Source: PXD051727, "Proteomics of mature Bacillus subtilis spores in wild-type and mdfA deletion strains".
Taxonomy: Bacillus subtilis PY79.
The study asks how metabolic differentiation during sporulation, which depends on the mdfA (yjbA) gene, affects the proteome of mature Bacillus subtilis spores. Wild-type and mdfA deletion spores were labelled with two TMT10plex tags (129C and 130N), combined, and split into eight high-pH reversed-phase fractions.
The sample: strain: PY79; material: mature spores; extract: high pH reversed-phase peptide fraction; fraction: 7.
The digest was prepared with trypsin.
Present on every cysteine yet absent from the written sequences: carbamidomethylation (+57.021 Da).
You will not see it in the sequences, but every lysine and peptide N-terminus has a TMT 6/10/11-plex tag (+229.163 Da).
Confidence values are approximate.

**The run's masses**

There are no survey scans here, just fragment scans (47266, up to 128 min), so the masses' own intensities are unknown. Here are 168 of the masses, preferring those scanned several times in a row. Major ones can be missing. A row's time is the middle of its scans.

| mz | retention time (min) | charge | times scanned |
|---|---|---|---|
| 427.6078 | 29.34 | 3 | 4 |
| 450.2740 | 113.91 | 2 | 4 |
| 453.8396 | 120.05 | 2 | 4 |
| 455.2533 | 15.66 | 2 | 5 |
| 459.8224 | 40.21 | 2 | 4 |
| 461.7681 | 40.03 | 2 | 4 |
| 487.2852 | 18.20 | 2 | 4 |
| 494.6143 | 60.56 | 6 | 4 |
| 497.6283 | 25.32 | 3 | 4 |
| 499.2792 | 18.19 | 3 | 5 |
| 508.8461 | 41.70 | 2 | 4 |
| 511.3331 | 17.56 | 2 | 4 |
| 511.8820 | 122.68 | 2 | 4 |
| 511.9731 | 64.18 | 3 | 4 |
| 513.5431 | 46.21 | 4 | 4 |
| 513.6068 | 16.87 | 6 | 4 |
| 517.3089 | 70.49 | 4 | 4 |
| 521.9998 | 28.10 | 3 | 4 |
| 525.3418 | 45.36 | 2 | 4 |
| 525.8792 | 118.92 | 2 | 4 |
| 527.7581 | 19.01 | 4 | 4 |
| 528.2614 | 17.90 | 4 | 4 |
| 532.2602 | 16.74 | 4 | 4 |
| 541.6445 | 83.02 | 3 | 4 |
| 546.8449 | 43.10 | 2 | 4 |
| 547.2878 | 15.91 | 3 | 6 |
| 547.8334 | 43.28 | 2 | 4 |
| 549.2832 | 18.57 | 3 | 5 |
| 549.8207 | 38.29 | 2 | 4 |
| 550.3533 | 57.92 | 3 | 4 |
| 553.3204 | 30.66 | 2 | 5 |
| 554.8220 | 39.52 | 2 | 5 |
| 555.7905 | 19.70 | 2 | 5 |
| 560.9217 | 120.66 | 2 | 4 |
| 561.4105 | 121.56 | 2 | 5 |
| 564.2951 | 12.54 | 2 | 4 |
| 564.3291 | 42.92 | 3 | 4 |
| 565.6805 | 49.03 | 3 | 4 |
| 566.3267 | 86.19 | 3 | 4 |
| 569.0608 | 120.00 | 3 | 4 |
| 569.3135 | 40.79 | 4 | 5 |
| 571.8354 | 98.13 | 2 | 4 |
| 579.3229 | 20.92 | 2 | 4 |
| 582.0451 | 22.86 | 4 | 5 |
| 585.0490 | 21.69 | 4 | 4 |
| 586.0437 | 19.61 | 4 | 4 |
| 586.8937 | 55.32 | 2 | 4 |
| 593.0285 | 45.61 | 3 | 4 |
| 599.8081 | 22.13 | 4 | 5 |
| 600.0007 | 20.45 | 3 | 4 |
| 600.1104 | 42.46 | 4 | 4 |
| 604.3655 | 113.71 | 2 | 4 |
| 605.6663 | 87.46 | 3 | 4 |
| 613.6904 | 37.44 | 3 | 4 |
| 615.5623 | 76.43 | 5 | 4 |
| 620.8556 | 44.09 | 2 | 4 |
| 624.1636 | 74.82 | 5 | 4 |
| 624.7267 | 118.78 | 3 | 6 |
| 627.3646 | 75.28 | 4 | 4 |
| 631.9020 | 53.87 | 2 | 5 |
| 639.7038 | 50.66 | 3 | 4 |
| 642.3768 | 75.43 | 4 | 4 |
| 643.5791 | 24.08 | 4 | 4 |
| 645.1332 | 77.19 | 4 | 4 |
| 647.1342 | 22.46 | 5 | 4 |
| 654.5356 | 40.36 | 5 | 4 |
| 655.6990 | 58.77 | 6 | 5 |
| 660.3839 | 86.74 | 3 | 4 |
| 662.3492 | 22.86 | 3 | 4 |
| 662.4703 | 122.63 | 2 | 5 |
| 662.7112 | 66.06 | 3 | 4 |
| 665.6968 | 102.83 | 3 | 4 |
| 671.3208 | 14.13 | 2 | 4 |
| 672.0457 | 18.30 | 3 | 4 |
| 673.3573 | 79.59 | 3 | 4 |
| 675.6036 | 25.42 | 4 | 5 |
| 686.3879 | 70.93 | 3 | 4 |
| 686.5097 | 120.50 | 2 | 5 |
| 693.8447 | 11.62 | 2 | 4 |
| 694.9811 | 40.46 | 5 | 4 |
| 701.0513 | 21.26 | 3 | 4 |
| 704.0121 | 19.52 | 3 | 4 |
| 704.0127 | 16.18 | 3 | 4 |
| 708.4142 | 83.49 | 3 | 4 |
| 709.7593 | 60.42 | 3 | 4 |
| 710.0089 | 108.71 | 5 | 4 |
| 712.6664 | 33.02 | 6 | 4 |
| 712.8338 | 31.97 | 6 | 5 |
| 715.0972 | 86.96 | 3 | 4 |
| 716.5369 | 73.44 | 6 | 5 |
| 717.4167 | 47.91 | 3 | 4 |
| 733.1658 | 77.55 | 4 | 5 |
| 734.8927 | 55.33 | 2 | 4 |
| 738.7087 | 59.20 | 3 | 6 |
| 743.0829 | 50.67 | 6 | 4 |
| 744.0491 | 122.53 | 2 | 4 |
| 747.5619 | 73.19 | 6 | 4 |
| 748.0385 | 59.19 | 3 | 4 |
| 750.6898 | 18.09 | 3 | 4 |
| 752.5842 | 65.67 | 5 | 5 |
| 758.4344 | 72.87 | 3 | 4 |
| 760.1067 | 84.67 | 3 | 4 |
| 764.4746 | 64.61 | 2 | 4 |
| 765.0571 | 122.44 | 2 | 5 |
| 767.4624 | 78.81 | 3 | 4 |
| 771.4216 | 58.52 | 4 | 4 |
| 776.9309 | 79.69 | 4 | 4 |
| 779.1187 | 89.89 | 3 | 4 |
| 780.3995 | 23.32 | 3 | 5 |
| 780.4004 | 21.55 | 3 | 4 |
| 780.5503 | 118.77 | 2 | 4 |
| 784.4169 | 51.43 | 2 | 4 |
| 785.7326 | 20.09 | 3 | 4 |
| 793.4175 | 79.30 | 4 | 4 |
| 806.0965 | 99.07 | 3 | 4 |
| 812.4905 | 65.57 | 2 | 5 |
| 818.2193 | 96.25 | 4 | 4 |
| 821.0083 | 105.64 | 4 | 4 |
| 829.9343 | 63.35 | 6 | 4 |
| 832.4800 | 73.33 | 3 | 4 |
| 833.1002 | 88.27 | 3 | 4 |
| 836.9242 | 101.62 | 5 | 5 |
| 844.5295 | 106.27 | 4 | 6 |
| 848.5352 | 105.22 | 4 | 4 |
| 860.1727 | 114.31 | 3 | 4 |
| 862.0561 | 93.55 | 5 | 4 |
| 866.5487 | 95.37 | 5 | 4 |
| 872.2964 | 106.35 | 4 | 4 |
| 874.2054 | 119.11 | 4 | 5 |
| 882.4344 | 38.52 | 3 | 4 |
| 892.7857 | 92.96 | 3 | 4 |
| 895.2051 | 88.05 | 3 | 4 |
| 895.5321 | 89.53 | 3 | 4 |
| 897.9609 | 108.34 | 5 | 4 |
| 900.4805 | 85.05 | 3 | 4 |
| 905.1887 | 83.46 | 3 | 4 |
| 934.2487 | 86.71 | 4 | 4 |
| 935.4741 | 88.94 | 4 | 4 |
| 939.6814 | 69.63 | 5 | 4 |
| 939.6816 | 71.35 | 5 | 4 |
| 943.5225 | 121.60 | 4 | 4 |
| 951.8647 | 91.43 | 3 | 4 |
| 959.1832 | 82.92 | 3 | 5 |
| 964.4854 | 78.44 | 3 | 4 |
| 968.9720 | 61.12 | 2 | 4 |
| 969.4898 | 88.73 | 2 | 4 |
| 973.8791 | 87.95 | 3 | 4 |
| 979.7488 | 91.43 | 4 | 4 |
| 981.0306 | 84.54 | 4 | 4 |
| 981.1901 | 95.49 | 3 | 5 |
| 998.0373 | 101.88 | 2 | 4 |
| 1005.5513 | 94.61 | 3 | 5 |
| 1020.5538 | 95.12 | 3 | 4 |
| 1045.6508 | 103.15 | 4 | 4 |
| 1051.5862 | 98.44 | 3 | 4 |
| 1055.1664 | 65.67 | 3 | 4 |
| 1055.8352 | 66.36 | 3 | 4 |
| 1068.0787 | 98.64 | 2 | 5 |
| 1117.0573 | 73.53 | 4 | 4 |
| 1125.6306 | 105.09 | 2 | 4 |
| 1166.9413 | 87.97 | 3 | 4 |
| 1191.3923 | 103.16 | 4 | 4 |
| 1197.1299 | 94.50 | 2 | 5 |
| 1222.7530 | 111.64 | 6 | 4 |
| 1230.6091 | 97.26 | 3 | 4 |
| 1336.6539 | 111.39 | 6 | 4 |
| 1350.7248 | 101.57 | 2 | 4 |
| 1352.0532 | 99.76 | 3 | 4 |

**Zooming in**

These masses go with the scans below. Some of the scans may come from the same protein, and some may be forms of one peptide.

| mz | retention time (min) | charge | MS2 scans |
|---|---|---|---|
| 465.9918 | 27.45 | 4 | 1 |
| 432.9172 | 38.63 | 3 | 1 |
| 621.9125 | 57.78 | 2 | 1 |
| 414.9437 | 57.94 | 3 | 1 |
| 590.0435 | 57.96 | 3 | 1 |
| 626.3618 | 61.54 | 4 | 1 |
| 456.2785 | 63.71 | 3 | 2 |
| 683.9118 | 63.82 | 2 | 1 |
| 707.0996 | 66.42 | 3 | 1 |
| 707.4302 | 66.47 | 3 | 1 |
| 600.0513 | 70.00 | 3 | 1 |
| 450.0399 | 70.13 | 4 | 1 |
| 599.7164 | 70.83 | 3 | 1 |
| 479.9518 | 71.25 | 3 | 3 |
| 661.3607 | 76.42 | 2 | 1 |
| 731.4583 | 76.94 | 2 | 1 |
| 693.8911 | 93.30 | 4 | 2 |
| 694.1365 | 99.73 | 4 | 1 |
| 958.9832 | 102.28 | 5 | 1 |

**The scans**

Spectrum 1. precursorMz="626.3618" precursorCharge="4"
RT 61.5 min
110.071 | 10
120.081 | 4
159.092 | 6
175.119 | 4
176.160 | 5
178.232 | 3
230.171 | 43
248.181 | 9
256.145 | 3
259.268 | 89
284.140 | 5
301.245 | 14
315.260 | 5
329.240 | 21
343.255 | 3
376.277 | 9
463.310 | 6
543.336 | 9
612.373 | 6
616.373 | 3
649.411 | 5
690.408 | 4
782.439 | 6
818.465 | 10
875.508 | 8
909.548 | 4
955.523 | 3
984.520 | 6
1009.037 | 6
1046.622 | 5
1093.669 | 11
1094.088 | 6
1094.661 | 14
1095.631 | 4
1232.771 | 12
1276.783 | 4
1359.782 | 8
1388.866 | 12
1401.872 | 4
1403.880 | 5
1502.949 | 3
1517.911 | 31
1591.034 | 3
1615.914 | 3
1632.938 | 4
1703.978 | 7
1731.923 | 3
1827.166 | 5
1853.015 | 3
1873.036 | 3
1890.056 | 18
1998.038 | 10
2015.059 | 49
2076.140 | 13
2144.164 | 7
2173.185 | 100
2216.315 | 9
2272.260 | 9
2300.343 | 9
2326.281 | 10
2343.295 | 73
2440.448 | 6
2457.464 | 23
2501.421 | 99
Assigned peaks: 376.277: y1, 463.310: y2, 649.411: y4, 875.508: y6, 1388.866: y8, 1517.911: y9, 1632.938: y10, 1703.978: y11, 1890.056: y12, 2076.140: y13, 2173.185: y14, 329.240: b1, 612.373: b3, 984.520: b6, 1853.015: b11, 1615.914: y10-NH3, 1873.036: y12-NH3, 301.245: a1, 2501.421: precursor, 159.092: imm W, 230.171: cleaved tag
Ranked matches:
- VPWWADEKRPESVSK selected as M+1 (prob. 0.99)

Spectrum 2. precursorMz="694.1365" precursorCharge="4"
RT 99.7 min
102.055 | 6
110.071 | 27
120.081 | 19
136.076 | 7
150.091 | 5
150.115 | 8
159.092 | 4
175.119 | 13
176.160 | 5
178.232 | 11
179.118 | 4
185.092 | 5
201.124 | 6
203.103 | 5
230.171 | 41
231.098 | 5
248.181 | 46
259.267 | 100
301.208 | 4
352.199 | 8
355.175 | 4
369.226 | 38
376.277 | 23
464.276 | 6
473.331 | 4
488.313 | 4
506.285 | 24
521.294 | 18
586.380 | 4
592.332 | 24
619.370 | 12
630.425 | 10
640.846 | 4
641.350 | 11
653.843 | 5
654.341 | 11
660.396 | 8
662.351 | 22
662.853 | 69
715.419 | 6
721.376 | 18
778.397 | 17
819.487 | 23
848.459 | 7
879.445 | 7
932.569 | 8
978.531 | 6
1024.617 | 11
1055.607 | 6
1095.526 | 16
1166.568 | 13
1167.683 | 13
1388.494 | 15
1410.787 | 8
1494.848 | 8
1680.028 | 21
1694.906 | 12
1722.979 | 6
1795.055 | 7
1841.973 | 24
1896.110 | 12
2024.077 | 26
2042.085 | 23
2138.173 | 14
Assigned peaks: 175.119: y1, 369.226: y3, 506.285: y4, 619.370: y5, 819.487: y7, 932.569: y8, 301.208: b1, 464.276: b2, 521.294: b3, 592.332: b4, 721.376: b5, 778.397: b6, 879.445: b7, 1095.526: b9, 1694.906: b12, 1841.973: b13, 2042.085: b15, 352.199: y3-NH3, 2024.077: b15-H2O, 185.092: TT-H2O internal, 201.124: IS internal, 203.103: TT internal, 586.380: N[Deamidated]LK internal, 715.419: N[Deamidated]LKE internal, 102.055: imm E, 110.071: imm H, 120.081: imm F, 136.076: imm Y, 230.171: cleaved tag
Ranked matches:
- AYGAEGTTN[Deamidated]LKEFISLLHPPR (prob. 0.95)

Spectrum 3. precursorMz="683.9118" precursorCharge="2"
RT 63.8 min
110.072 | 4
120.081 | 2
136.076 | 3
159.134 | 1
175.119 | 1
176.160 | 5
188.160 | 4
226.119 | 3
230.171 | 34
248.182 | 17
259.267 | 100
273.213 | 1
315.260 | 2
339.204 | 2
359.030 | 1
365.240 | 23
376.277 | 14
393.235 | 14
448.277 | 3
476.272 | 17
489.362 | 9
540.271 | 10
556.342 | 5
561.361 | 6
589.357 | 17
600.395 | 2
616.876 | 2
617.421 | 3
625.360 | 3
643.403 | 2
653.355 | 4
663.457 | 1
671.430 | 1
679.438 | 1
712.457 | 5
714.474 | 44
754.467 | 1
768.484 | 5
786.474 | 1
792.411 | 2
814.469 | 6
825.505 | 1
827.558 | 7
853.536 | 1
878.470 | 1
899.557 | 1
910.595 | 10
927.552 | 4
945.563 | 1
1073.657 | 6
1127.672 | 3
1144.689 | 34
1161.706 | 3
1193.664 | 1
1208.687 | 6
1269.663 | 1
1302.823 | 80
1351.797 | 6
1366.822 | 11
Assigned peaks: 376.277: y1, 489.362: y2, 617.421: y3, 714.474: y4, 827.558: y5, 393.235: b1, 540.271: b2, 653.355: b3, 878.470: b5, 600.395: y3-NH3, 910.595: y6-CH4SO, 476.272: b2-CH4SO, 589.357: b3-CH4SO, 814.469: b5-CH4SO, 927.552: b6-CH4SO, 365.240: a1, 625.360: a3, 1366.822: precursor, 339.204: LPQ internal, 136.076: imm Y, 230.171: cleaved tag
Ranked matches:
- YM[Oxidation]LPQLK (prob. 0.99)

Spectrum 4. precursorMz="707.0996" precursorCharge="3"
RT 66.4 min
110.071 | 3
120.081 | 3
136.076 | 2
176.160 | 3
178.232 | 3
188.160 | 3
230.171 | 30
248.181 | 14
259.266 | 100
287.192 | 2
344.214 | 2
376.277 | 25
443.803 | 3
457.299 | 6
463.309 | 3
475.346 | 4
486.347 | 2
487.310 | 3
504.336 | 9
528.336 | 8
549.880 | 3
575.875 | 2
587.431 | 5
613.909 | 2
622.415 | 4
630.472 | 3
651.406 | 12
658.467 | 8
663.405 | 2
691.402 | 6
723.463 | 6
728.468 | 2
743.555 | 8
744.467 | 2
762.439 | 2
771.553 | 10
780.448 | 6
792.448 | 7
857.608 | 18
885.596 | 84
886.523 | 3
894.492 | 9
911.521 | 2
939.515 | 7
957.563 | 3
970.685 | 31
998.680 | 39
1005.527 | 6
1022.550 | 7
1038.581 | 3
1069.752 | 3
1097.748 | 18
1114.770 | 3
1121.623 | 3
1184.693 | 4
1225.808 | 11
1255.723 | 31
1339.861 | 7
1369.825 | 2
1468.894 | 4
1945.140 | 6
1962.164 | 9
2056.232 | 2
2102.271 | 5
Assigned peaks: 376.277: y1, 504.336: y2, 651.406: y3, 780.448: y4, 894.492: y5, 1022.550: y6, 1121.623: y7, 587.431: b1, 658.467: b2, 771.553: b3, 885.596: b4, 998.680: b5, 1097.748: b6, 1225.808: b7, 1339.861: b8, 1468.894: b9, 487.310: y2-NH3, 762.439: y4-H2O, 1005.527: y6-NH3, 630.472: a2, 743.555: a3, 970.685: a5, 1069.752: a6, 120.081: imm F, 230.171: cleaved tag
Ranked matches:
- KALNIVQNEFQK (prob. 0.99)

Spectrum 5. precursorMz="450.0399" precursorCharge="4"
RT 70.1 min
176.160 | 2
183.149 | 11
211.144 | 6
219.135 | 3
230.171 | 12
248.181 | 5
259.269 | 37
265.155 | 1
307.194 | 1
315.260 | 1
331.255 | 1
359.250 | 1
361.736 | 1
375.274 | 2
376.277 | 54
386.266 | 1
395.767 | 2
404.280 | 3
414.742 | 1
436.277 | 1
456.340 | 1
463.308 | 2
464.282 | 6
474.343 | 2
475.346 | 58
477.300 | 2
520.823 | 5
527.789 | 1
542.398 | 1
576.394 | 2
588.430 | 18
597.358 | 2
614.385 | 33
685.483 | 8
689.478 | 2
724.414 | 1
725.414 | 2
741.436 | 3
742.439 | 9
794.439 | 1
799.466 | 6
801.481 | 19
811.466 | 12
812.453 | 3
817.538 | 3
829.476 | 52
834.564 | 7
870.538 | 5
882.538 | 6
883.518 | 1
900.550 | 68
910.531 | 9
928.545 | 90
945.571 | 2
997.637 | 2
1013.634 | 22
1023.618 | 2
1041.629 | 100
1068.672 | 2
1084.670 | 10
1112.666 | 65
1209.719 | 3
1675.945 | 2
Assigned peaks: 376.277: y1, 475.346: y2, 588.430: y3, 685.483: y4, 614.385: b3, 742.439: b4, 829.476: b5, 928.545: b6, 1041.629: b7, 1112.666: b8, 1209.719: b9, 359.250: y1-NH3, 597.358: b3-NH3, 725.414: b4-NH3, 811.466: b5-H2O, 812.453: b5-NH3, 910.531: b6-H2O, 1023.618: b7-H2O, 801.481: a5, 900.550: a6, 1013.634: a7, 1084.670: a8, 183.149: PL-CO internal, 211.144: PL internal, 230.171: cleaved tag
Ranked matches:
- RIDQSVLAPLVK (prob. 0.99)

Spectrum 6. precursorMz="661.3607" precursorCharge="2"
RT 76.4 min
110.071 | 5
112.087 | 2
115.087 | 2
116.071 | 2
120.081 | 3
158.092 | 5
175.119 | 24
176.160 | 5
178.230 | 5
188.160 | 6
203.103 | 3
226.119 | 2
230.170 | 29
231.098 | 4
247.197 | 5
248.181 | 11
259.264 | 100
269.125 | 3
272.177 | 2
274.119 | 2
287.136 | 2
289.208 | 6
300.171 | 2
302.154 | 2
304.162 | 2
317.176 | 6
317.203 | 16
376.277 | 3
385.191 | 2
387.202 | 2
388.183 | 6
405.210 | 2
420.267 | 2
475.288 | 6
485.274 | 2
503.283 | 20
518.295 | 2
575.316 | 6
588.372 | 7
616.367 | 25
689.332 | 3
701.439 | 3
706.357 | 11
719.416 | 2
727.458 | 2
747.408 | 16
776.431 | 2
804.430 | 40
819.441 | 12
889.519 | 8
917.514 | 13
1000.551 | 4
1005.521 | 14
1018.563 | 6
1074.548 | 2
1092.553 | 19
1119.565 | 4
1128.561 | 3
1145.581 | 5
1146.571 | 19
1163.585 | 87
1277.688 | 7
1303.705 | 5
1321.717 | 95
Assigned peaks: 175.119: y1, 304.162: y2, 405.210: y3, 518.295: y4, 575.316: y5, 706.357: y6, 819.441: y7, 1005.521: y8, 317.203: b1, 503.283: b2, 616.367: b3, 747.408: b4, 804.430: b5, 917.514: b6, 1018.563: b7, 158.092: y1-NH3, 287.136: y2-NH3, 387.202: y3-H2O, 388.183: y3-NH3, 689.332: y6-NH3, 485.274: b2-H2O, 1000.551: b7-H2O, 289.208: a1, 475.288: a2, 588.372: a3, 719.416: a4, 776.431: a5, 889.519: a6, 1321.717: precursor, 302.154: LMG internal, 112.087: imm R-NH3, 230.170: cleaved tag
Ranked matches:
- SWLMGLTER (prob. 0.99)

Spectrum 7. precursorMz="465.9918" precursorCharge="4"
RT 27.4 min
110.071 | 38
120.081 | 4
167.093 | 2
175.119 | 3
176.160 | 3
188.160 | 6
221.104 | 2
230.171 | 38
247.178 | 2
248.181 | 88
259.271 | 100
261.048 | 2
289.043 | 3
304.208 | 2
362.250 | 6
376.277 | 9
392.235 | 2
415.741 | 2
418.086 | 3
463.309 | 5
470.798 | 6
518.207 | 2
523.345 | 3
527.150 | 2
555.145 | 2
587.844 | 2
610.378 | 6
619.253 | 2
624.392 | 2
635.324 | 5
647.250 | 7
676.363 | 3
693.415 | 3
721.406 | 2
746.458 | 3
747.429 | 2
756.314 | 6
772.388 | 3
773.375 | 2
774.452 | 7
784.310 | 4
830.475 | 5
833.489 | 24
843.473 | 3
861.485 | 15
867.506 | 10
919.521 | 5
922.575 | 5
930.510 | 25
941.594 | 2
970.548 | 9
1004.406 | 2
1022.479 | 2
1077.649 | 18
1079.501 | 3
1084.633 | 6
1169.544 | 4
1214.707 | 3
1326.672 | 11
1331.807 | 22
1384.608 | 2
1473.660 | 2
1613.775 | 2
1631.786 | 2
Assigned peaks: none made
Ranked matches: no reliable match

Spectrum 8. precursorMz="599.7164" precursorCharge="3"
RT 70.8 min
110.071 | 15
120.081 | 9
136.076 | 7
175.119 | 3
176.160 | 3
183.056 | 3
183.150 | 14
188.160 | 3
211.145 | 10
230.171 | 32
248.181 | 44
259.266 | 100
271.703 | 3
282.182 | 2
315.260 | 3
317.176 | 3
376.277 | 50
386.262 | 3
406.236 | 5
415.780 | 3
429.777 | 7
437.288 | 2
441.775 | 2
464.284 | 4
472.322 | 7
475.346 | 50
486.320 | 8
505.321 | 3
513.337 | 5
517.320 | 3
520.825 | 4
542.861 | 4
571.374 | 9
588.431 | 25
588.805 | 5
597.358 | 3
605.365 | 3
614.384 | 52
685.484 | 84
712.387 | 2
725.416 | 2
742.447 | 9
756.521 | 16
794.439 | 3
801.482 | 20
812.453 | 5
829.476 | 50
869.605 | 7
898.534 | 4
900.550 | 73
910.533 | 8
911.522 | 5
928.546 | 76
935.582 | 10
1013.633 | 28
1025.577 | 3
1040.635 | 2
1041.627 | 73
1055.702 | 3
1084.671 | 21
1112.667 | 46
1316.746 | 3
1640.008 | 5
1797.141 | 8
The same neutral mass as scan 5, at another charge. Shared peaks include that scan's b5, b6, b7, b8, y1, y2, y3 and y4.
Assigned peaks: 376.277: y1, 475.346: y2, 588.431: y3, 685.484: y4, 756.521: y5, 869.605: y6, 1055.702: y8, 614.384: b3, 742.447: b4, 829.476: b5, 928.546: b6, 1041.627: b7, 1112.667: b8, 605.365: b9 2+, 597.358: b3-NH3, 725.416: b4-NH3, 812.453: b5-NH3, 406.236: b5-H2O 2+, 910.533: b6-H2O, 911.522: b6-NH3, 801.482: a5, 900.550: a6, 1013.633: a7, 1084.671: a8, 1797.141: precursor, 183.150: PL-CO internal, 211.145: PL internal, 282.182: LAP internal, 230.171: cleaved tag
Ranked matches:
- RIDQSVLAPLVK (prob. 0.99)

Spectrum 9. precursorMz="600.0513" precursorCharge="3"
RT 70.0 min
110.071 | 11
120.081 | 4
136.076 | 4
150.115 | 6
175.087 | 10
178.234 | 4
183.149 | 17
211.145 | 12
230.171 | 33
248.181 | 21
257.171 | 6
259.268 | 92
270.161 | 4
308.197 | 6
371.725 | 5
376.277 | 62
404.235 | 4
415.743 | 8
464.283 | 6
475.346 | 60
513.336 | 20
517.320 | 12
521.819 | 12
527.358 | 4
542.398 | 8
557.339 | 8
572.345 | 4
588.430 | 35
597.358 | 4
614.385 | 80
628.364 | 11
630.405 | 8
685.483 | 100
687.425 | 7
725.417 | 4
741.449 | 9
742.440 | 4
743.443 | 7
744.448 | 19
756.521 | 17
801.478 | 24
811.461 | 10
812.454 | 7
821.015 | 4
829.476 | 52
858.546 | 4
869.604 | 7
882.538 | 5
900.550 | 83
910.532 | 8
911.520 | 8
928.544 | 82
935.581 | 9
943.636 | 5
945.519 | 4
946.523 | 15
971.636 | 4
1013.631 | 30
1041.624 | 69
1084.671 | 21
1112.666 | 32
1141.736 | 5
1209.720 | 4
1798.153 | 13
Assigned peaks: 376.277: y1, 475.346: y2, 588.430: y3, 685.483: y4, 756.521: y5, 869.604: y6, 614.385: b3, 742.440: b4, 371.725: b4 2+, 829.476: b5, 928.544: b6, 1041.624: b7, 1112.666: b8, 1209.720: b9, 597.358: b3-NH3, 725.417: b4-NH3, 811.461: b5-H2O, 812.454: b5-NH3, 910.532: b6-H2O, 911.520: b6-NH3, 801.478: a5, 900.550: a6, 1013.631: a7, 1084.671: a8, 183.149: PL-CO internal, 211.145: PL internal, 230.171: cleaved tag, 743.443: b4 13C
Ranked matches:
- RIDQSVLAPLVK selected as M+1 (prob. 0.99)

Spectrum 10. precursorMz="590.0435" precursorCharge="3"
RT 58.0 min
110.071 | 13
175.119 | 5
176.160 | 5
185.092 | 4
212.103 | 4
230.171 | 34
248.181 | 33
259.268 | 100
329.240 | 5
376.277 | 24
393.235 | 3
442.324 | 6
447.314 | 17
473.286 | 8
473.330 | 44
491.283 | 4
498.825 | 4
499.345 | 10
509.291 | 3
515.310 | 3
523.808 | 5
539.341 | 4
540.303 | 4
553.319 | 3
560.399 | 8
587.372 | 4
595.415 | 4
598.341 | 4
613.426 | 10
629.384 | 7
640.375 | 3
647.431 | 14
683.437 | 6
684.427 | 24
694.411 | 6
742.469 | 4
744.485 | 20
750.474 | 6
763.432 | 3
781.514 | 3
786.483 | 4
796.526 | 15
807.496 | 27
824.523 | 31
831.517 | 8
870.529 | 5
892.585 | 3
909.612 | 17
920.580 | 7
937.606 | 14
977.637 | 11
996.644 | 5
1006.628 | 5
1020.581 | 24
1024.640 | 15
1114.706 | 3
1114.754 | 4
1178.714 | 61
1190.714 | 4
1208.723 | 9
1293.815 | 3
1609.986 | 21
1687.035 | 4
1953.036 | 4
Assigned peaks: 376.277: y1, 447.314: y2, 560.399: y3, 647.431: y4, 744.485: y5, 831.517: y6, 515.310: b2, 824.523: b5, 937.606: b6, 1024.640: b7, 1208.723: b9, 694.411: b4-NH3, 807.496: b5-NH3, 920.580: b6-NH3, 1006.628: b7-H2O, 1190.714: b9-H2O, 796.526: a5, 909.612: a6, 996.644: a7, 230.171: cleaved tag
Ranked matches:
- ERPVLISPSLAK (prob. 0.95)

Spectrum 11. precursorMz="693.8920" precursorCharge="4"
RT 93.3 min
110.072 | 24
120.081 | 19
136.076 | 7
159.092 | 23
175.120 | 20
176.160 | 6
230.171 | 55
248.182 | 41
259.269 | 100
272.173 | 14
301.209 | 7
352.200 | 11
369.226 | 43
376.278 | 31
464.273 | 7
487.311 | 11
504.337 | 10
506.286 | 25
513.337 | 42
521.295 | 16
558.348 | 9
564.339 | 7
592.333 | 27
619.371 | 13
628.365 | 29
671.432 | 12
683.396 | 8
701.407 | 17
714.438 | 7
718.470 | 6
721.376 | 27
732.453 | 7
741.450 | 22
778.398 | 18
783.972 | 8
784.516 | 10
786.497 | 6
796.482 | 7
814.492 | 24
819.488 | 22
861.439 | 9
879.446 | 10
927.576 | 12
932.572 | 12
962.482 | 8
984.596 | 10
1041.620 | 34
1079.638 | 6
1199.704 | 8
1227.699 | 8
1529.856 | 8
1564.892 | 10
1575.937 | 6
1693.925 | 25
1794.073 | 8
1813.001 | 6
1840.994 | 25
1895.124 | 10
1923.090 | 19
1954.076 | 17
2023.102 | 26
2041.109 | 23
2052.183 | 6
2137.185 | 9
Against scan 2, this peptide measures about 0.98 Da lighter. Recurring here: scan 2's b6, b7, y1, y3, y4, y5, y7 and y8. Shifted by that mass: that scan's b12 to 1693.925, b13 to 1840.994, b15 to 2041.109.
Assigned peaks: 175.120: y1, 272.173: y2, 369.226: y3, 506.286: y4, 619.371: y5, 732.453: y6, 819.488: y7, 932.572: y8, 1079.638: y9, 2052.183: y16, 301.209: b1, 464.273: b2, 521.295: b3, 592.333: b4, 721.376: b5, 778.398: b6, 879.446: b7, 1564.892: b11, 1693.925: b12, 1840.994: b13, 1954.076: b14, 2041.109: b15, 352.200: y3-NH3, 861.439: b7-H2O, 962.482: b8-H2O, 2023.102: b15-H2O, 2137.185: b16-NH3, 564.339: a4, 1813.001: a13, 487.311: KE internal, 714.438: NLKE internal, 110.072: imm H, 120.081: imm F, 136.076: imm Y, 230.171: cleaved tag
Ranked matches:
- AYGAEGTTNLKEFISLLHPPR (prob. 0.99)

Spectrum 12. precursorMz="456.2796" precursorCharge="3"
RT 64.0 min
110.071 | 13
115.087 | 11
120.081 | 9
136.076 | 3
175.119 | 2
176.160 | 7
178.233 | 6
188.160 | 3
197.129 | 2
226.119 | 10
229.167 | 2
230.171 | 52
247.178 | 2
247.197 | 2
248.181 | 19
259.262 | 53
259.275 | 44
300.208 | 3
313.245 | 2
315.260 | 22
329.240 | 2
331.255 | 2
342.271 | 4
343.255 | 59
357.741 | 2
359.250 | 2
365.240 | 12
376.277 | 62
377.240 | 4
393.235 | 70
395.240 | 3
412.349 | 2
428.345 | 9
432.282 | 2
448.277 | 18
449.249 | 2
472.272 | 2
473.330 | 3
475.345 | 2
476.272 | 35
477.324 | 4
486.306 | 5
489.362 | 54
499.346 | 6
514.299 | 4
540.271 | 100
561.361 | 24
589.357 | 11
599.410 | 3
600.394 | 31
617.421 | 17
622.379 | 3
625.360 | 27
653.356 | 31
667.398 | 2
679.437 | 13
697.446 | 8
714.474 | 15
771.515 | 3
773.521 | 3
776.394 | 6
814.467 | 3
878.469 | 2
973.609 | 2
Same neutral mass as scan 3, at another charge and at about the same time. The peaks in common include that scan's b1, b2, b3, b5, y1, y2, y3 and y4.
Assigned peaks: 376.277: y1, 489.362: y2, 617.421: y3, 714.474: y4, 357.741: y4 2+, 393.235: b1, 540.271: b2, 653.356: b3, 878.469: b5, 359.250: y1-NH3, 599.410: y3-H2O, 600.394: y3-NH3, 697.446: y4-NH3, 476.272: b2-CH4SO, 589.357: b3-CH4SO, 814.467: b5-CH4SO, 365.240: a1, 625.360: a3, 226.119: PQ internal, 136.076: imm Y, 230.171: cleaved tag
Ranked matches:
- YM[Oxidation]LPQLK (prob. 0.90)

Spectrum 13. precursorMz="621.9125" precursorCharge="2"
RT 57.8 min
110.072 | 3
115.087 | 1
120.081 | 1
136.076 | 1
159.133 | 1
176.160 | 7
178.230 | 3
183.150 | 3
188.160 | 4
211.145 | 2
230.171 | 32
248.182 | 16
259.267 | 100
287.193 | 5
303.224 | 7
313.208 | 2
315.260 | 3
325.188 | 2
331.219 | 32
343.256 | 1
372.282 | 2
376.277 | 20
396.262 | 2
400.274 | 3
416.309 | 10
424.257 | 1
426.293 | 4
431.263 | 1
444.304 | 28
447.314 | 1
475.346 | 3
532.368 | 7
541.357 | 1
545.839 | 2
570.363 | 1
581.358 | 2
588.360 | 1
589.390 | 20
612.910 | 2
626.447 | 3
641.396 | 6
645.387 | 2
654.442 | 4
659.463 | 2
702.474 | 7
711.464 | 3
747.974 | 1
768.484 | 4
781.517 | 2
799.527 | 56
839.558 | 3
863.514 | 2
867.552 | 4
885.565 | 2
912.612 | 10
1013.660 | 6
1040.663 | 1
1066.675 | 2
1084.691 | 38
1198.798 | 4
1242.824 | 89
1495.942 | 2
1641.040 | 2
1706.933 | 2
Assigned peaks: 376.277: y1, 475.346: y2, 532.368: y3, 589.390: y4, 702.474: y5, 799.527: y6, 912.612: y7, 331.219: b1, 444.304: b2, 541.357: b3, 654.442: b4, 711.464: b5, 768.484: b6, 867.552: b7, 426.293: b2-H2O, 303.224: a1, 416.309: a2, 626.447: a4, 839.558: a7, 612.910: precursor-H2O 2+, 1242.824: precursor, 325.188: PLGG internal, 424.257: PLGGV internal, 230.171: cleaved tag
Ranked matches:
- TLPLGGVK (prob. 0.99)

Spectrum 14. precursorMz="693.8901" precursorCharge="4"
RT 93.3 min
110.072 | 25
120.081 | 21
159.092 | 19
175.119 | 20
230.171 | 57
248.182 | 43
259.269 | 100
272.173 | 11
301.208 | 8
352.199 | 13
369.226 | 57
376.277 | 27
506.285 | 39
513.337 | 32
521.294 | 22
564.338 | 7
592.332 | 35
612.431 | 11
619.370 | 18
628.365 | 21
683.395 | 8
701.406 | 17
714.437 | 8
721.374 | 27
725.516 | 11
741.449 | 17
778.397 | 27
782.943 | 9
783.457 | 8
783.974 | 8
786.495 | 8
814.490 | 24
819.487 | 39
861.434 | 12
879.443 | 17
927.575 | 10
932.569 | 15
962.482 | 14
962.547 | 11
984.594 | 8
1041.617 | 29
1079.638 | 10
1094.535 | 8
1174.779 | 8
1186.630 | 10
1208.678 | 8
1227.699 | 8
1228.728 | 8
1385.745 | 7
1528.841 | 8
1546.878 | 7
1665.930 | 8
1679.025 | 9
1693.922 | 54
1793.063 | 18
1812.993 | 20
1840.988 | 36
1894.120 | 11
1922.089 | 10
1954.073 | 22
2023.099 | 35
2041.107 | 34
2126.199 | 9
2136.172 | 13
The same precursor as scan 11 and at about the same time. Recurring here: that scan's y1, y2, y3, y4, y5, y7, y8 and y9.
Assigned peaks: 175.119: y1, 272.173: y2, 369.226: y3, 506.285: y4, 619.370: y5, 819.487: y7, 932.569: y8, 1079.638: y9, 1208.678: y10, 1679.025: y12, 1793.063: y13, 1894.120: y14, 301.208: b1, 521.294: b3, 592.332: b4, 721.374: b5, 778.397: b6, 879.443: b7, 1094.535: b9, 782.943: b11 2+, 1693.922: b12, 1840.988: b13, 1954.073: b14, 2041.107: b15, 352.199: y3-NH3, 861.434: b7-H2O, 962.482: b8-H2O, 1546.878: b11-H2O, 2023.099: b15-H2O, 2136.172: b16-H2O, 564.338: a4, 1665.930: a12, 1812.993: a13, 714.437: NLKE internal, 110.072: imm H, 120.081: imm F, 230.171: cleaved tag
Ranked matches:
- AYGAEGTTNLKEFISLLHPPR (prob. 0.99)

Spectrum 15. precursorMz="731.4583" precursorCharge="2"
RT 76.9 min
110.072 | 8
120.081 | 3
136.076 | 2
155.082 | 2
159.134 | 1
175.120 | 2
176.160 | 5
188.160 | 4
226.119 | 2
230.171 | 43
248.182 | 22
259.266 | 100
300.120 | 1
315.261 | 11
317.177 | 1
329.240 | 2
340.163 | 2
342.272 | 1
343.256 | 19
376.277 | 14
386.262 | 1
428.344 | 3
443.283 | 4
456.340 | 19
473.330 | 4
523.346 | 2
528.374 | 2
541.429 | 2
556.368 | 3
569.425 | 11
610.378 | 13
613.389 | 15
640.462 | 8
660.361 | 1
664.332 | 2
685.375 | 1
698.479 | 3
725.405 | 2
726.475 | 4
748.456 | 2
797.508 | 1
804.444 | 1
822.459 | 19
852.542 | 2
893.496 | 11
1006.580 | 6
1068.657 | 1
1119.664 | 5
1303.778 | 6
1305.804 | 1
Assigned peaks: 376.277: y1, 523.346: y2, 610.378: y3, 725.405: y4, 822.459: y5, 893.496: y6, 1006.580: y7, 1119.664: y8, 343.256: b1, 456.340: b2, 569.425: b3, 640.462: b4, 852.542: b6, 804.444: y5-H2O, 315.261: a1, 428.344: a2, 541.429: a3, 300.120: PDS internal, 120.081: imm F, 230.171: cleaved tag
Ranked matches:
- IIIAPDSFK (prob. 0.99)

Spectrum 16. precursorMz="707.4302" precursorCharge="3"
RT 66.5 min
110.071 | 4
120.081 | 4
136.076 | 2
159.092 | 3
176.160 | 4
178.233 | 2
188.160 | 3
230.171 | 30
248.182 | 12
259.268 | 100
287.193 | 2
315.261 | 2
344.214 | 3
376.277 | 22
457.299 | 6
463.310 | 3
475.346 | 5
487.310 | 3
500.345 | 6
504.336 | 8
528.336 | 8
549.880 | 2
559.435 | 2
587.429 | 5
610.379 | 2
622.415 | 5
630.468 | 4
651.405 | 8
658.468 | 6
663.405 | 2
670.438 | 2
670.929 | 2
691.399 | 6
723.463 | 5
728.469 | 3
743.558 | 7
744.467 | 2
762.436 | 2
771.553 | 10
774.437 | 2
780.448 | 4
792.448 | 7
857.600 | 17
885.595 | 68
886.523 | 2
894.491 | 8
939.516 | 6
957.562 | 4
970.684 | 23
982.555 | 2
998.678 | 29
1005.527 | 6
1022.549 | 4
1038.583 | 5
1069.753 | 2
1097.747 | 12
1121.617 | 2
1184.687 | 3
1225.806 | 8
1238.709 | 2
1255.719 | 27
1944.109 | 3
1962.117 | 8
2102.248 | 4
Assigned peaks: 376.277: y1, 504.336: y2, 651.405: y3, 780.448: y4, 894.491: y5, 1022.549: y6, 1121.617: y7, 587.429: b1, 658.468: b2, 771.553: b3, 885.595: b4, 998.678: b5, 1097.747: b6, 1225.806: b7, 487.310: y2-NH3, 762.436: y4-H2O, 1005.527: y6-NH3, 559.435: a1, 630.468: a2, 743.558: a3, 857.600: a4, 970.684: a5, 1069.753: a6, 120.081: imm F, 230.171: cleaved tag
Ranked matches:
- KALNIVQNEFQK selected as M+1 (prob. 0.99)

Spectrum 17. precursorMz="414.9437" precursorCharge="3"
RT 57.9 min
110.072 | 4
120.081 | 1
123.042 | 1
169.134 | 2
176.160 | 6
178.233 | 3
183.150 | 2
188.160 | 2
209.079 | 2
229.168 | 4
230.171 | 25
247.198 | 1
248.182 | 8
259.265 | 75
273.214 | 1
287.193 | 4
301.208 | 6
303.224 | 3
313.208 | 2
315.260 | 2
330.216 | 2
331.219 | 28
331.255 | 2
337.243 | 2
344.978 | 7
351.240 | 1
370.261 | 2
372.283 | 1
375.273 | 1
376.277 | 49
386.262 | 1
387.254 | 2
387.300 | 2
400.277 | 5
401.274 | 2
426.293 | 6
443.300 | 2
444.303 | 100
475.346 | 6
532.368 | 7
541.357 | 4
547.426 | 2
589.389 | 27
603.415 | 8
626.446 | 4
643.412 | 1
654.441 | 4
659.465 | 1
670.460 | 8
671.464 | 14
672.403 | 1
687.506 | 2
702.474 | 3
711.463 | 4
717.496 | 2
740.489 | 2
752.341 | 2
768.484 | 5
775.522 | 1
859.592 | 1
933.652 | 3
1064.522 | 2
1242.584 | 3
Same neutral mass as scan 13, in a different charge state and at about the same time. The peaks in common include that scan's b4, b5, b6, y1, y2, y3, y4 and y5.
Assigned peaks: 376.277: y1, 475.346: y2, 532.368: y3, 589.389: y4, 702.474: y5, 331.219: b1, 444.303: b2, 541.357: b3, 654.441: b4, 711.463: b5, 768.484: b6, 426.293: b2-H2O, 303.224: a1, 626.446: a4, 740.489: a6, 230.171: cleaved tag
Ranked matches:
- TLPLGGVK (prob. 0.99)

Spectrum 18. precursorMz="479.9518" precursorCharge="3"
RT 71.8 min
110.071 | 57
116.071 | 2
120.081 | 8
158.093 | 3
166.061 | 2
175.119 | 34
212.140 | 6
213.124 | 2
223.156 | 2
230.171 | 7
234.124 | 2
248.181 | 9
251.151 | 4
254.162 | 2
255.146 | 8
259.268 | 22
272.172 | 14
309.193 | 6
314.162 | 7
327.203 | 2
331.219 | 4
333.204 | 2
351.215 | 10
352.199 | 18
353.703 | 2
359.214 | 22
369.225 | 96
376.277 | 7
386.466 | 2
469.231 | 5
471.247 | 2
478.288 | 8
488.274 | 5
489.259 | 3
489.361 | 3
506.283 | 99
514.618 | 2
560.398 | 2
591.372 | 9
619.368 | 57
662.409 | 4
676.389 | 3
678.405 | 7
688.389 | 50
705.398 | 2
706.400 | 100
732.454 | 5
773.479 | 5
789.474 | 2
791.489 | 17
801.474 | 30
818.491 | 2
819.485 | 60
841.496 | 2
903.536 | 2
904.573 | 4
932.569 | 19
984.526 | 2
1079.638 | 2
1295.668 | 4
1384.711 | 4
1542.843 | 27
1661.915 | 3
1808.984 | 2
Relative to scan 14, the neutral mass is about 1334.70 Da lighter. The peaks in common include that scan's y1, y2, y3 and y9. Shifted by that mass: scan 14's b13 to 506.283 (b2 here), b14 to 619.368 (b3 here), b15 to 706.400 (b4 here).
Assigned peaks: 175.119: y1, 272.172: y2, 369.225: y3, 732.454: y6, 1079.638: y9, 359.214: b1, 506.283: b2, 619.368: b3, 706.400: b4, 819.485: b5, 932.569: b6, 158.093: y1-NH3, 254.162: y2-H2O, 255.146: y2-NH3, 351.215: y3-H2O, 352.199: y3-NH3, 489.259: y4-NH3, 488.274: b2-H2O, 688.389: b4-H2O, 801.474: b5-H2O, 331.219: a1, 478.288: a2, 591.372: a3, 678.405: a4, 791.489: a5, 904.573: a6, 223.156: LH-CO internal, 251.151: LH internal, 110.071: imm H, 120.081: imm F, 230.171: cleaved tag
Ranked matches:
- EFISLLHPPR (prob. 0.99)

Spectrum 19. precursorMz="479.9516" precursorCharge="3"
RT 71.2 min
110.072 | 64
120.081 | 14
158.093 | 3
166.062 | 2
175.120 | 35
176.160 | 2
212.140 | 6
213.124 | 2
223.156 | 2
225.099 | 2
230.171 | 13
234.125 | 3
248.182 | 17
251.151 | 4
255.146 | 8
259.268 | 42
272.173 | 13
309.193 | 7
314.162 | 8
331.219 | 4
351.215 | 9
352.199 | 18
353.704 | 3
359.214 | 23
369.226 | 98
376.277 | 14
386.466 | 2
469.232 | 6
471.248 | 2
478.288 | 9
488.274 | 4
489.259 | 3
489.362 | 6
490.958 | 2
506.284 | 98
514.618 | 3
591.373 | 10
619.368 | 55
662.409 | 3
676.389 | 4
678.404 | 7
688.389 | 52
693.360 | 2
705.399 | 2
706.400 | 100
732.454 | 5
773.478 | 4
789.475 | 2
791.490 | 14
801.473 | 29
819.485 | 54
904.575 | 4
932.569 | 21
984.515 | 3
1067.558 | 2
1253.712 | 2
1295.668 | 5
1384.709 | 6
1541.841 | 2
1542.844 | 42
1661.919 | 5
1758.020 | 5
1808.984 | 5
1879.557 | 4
Same precursor as scan 18. Shared peaks include that scan's b3, b4, b5, b6, y1, y2, y3 and y6.
Assigned peaks: 175.120: y1, 272.173: y2, 369.226: y3, 732.454: y6, 359.214: b1, 506.284: b2, 619.368: b3, 706.400: b4, 819.485: b5, 932.569: b6, 158.093: y1-NH3, 255.146: y2-NH3, 351.215: y3-H2O, 352.199: y3-NH3, 489.259: y4-NH3, 488.274: b2-H2O, 688.389: b4-H2O, 801.473: b5-H2O, 331.219: a1, 478.288: a2, 591.373: a3, 678.404: a4, 791.490: a5, 904.575: a6, 223.156: LH-CO internal, 251.151: LH internal, 110.072: imm H, 120.081: imm F, 230.171: cleaved tag
Ranked matches:
- EFISLLHPPR (prob. 0.99)

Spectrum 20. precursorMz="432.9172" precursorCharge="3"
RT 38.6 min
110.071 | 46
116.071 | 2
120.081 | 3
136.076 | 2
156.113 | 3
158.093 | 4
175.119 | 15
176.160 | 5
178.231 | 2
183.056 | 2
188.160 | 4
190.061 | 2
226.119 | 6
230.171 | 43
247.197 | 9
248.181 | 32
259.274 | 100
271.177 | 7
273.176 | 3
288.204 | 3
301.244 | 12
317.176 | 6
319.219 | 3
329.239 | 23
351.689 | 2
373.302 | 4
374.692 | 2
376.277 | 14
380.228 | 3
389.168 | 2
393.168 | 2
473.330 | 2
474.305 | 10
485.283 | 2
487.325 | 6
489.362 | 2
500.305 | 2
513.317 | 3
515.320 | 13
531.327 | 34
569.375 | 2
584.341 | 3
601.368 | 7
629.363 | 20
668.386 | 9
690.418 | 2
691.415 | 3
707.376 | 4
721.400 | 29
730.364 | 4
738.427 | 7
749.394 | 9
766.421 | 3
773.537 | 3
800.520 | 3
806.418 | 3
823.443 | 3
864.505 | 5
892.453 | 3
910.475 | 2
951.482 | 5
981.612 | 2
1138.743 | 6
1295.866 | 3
Assigned peaks: 175.119: y1, 288.204: y2, 474.305: y4, 531.327: y5, 668.386: y6, 329.239: b1, 515.320: b2, 629.363: b3, 766.421: b4, 823.443: b5, 910.475: b6, 158.093: y1-NH3, 271.177: y2-NH3, 513.317: y5-H2O, 951.482: y8-NH3, 749.394: b4-NH3, 806.418: b5-NH3, 301.244: a1, 487.325: a2, 601.368: a3, 738.427: a4, 110.071: imm H, 230.171: cleaved tag
Ranked matches:
- VWNHGSVIR (prob. 0.99)

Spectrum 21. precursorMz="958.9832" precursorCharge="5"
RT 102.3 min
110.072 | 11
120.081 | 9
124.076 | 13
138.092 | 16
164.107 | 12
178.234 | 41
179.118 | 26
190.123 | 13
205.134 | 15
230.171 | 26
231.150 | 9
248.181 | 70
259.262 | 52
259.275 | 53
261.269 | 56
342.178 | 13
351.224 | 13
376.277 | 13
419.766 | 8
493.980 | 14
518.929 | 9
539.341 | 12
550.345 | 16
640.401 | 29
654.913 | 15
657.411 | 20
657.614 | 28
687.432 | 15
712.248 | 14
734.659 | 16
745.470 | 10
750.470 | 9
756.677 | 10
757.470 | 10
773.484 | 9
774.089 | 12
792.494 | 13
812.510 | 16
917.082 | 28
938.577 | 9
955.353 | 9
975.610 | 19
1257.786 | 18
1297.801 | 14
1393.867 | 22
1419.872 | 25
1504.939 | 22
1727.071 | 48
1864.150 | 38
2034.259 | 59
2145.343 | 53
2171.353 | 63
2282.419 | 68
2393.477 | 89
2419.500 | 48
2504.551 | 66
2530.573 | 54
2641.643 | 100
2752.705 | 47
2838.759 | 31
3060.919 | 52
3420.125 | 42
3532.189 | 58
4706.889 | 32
Assigned peaks: none made
Ranked matches: unassigned

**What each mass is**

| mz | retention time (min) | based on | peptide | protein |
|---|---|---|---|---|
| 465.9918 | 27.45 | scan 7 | not assigned | - |
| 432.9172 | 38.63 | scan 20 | VWNHGSVIR | yqeC |
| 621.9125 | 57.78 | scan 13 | TLPLGGVK | gerKA |
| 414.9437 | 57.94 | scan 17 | TLPLGGVK | gerKA |
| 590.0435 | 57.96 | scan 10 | ERPVLISPSLAK | gerKA |
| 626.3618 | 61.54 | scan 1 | VPWWADEKRPESVSK selected as M+1 | gerKA |
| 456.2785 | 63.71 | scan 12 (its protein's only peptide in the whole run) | YM[Oxidation]LPQLK | licB (rests on one peptide) |
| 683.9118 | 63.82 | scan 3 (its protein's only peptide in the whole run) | YM[Oxidation]LPQLK | licB (rests on one peptide) |
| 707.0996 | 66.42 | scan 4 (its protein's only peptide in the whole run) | KALNIVQNEFQK | opuCC (rests on one peptide) |
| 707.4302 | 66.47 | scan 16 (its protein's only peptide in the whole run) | KALNIVQNEFQK selected as M+1 | opuCC (rests on one peptide) |
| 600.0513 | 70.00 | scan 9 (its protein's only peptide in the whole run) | RIDQSVLAPLVK selected as M+1 | suhB (rests on one peptide) |
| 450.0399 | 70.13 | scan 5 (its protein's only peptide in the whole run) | RIDQSVLAPLVK | suhB (rests on one peptide) |
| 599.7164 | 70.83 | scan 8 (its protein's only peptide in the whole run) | RIDQSVLAPLVK | suhB (rests on one peptide) |
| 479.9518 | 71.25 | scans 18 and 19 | EFISLLHPPR | yqeC |
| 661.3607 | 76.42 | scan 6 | SWLMGLTER | yqeC |
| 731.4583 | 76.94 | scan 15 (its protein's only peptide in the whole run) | IIIAPDSFK | glxK (rests on one peptide) |
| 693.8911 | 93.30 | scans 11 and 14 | AYGAEGTTNLKEFISLLHPPR | yqeC |
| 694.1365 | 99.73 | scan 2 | AYGAEGTTN[Deamidated]LKEFISLLHPPR | yqeC |
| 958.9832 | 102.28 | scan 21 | not assigned | - |

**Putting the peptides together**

- Scans 1, 10, 13 and 17: 3 peptides of Spore germination protein KA (gerKA, P49939). These scans cover residues 31-42, 113-120 and 497-511 of its 544 residues.
- Scans 2, 6, 11, 14, 18, 19 and 20: 4 peptides of Putative 6-phosphogluconate dehydrogenase YqeC (yqeC, P54448). These scans cover residues 41-61 and 206-223 of its 297 residues.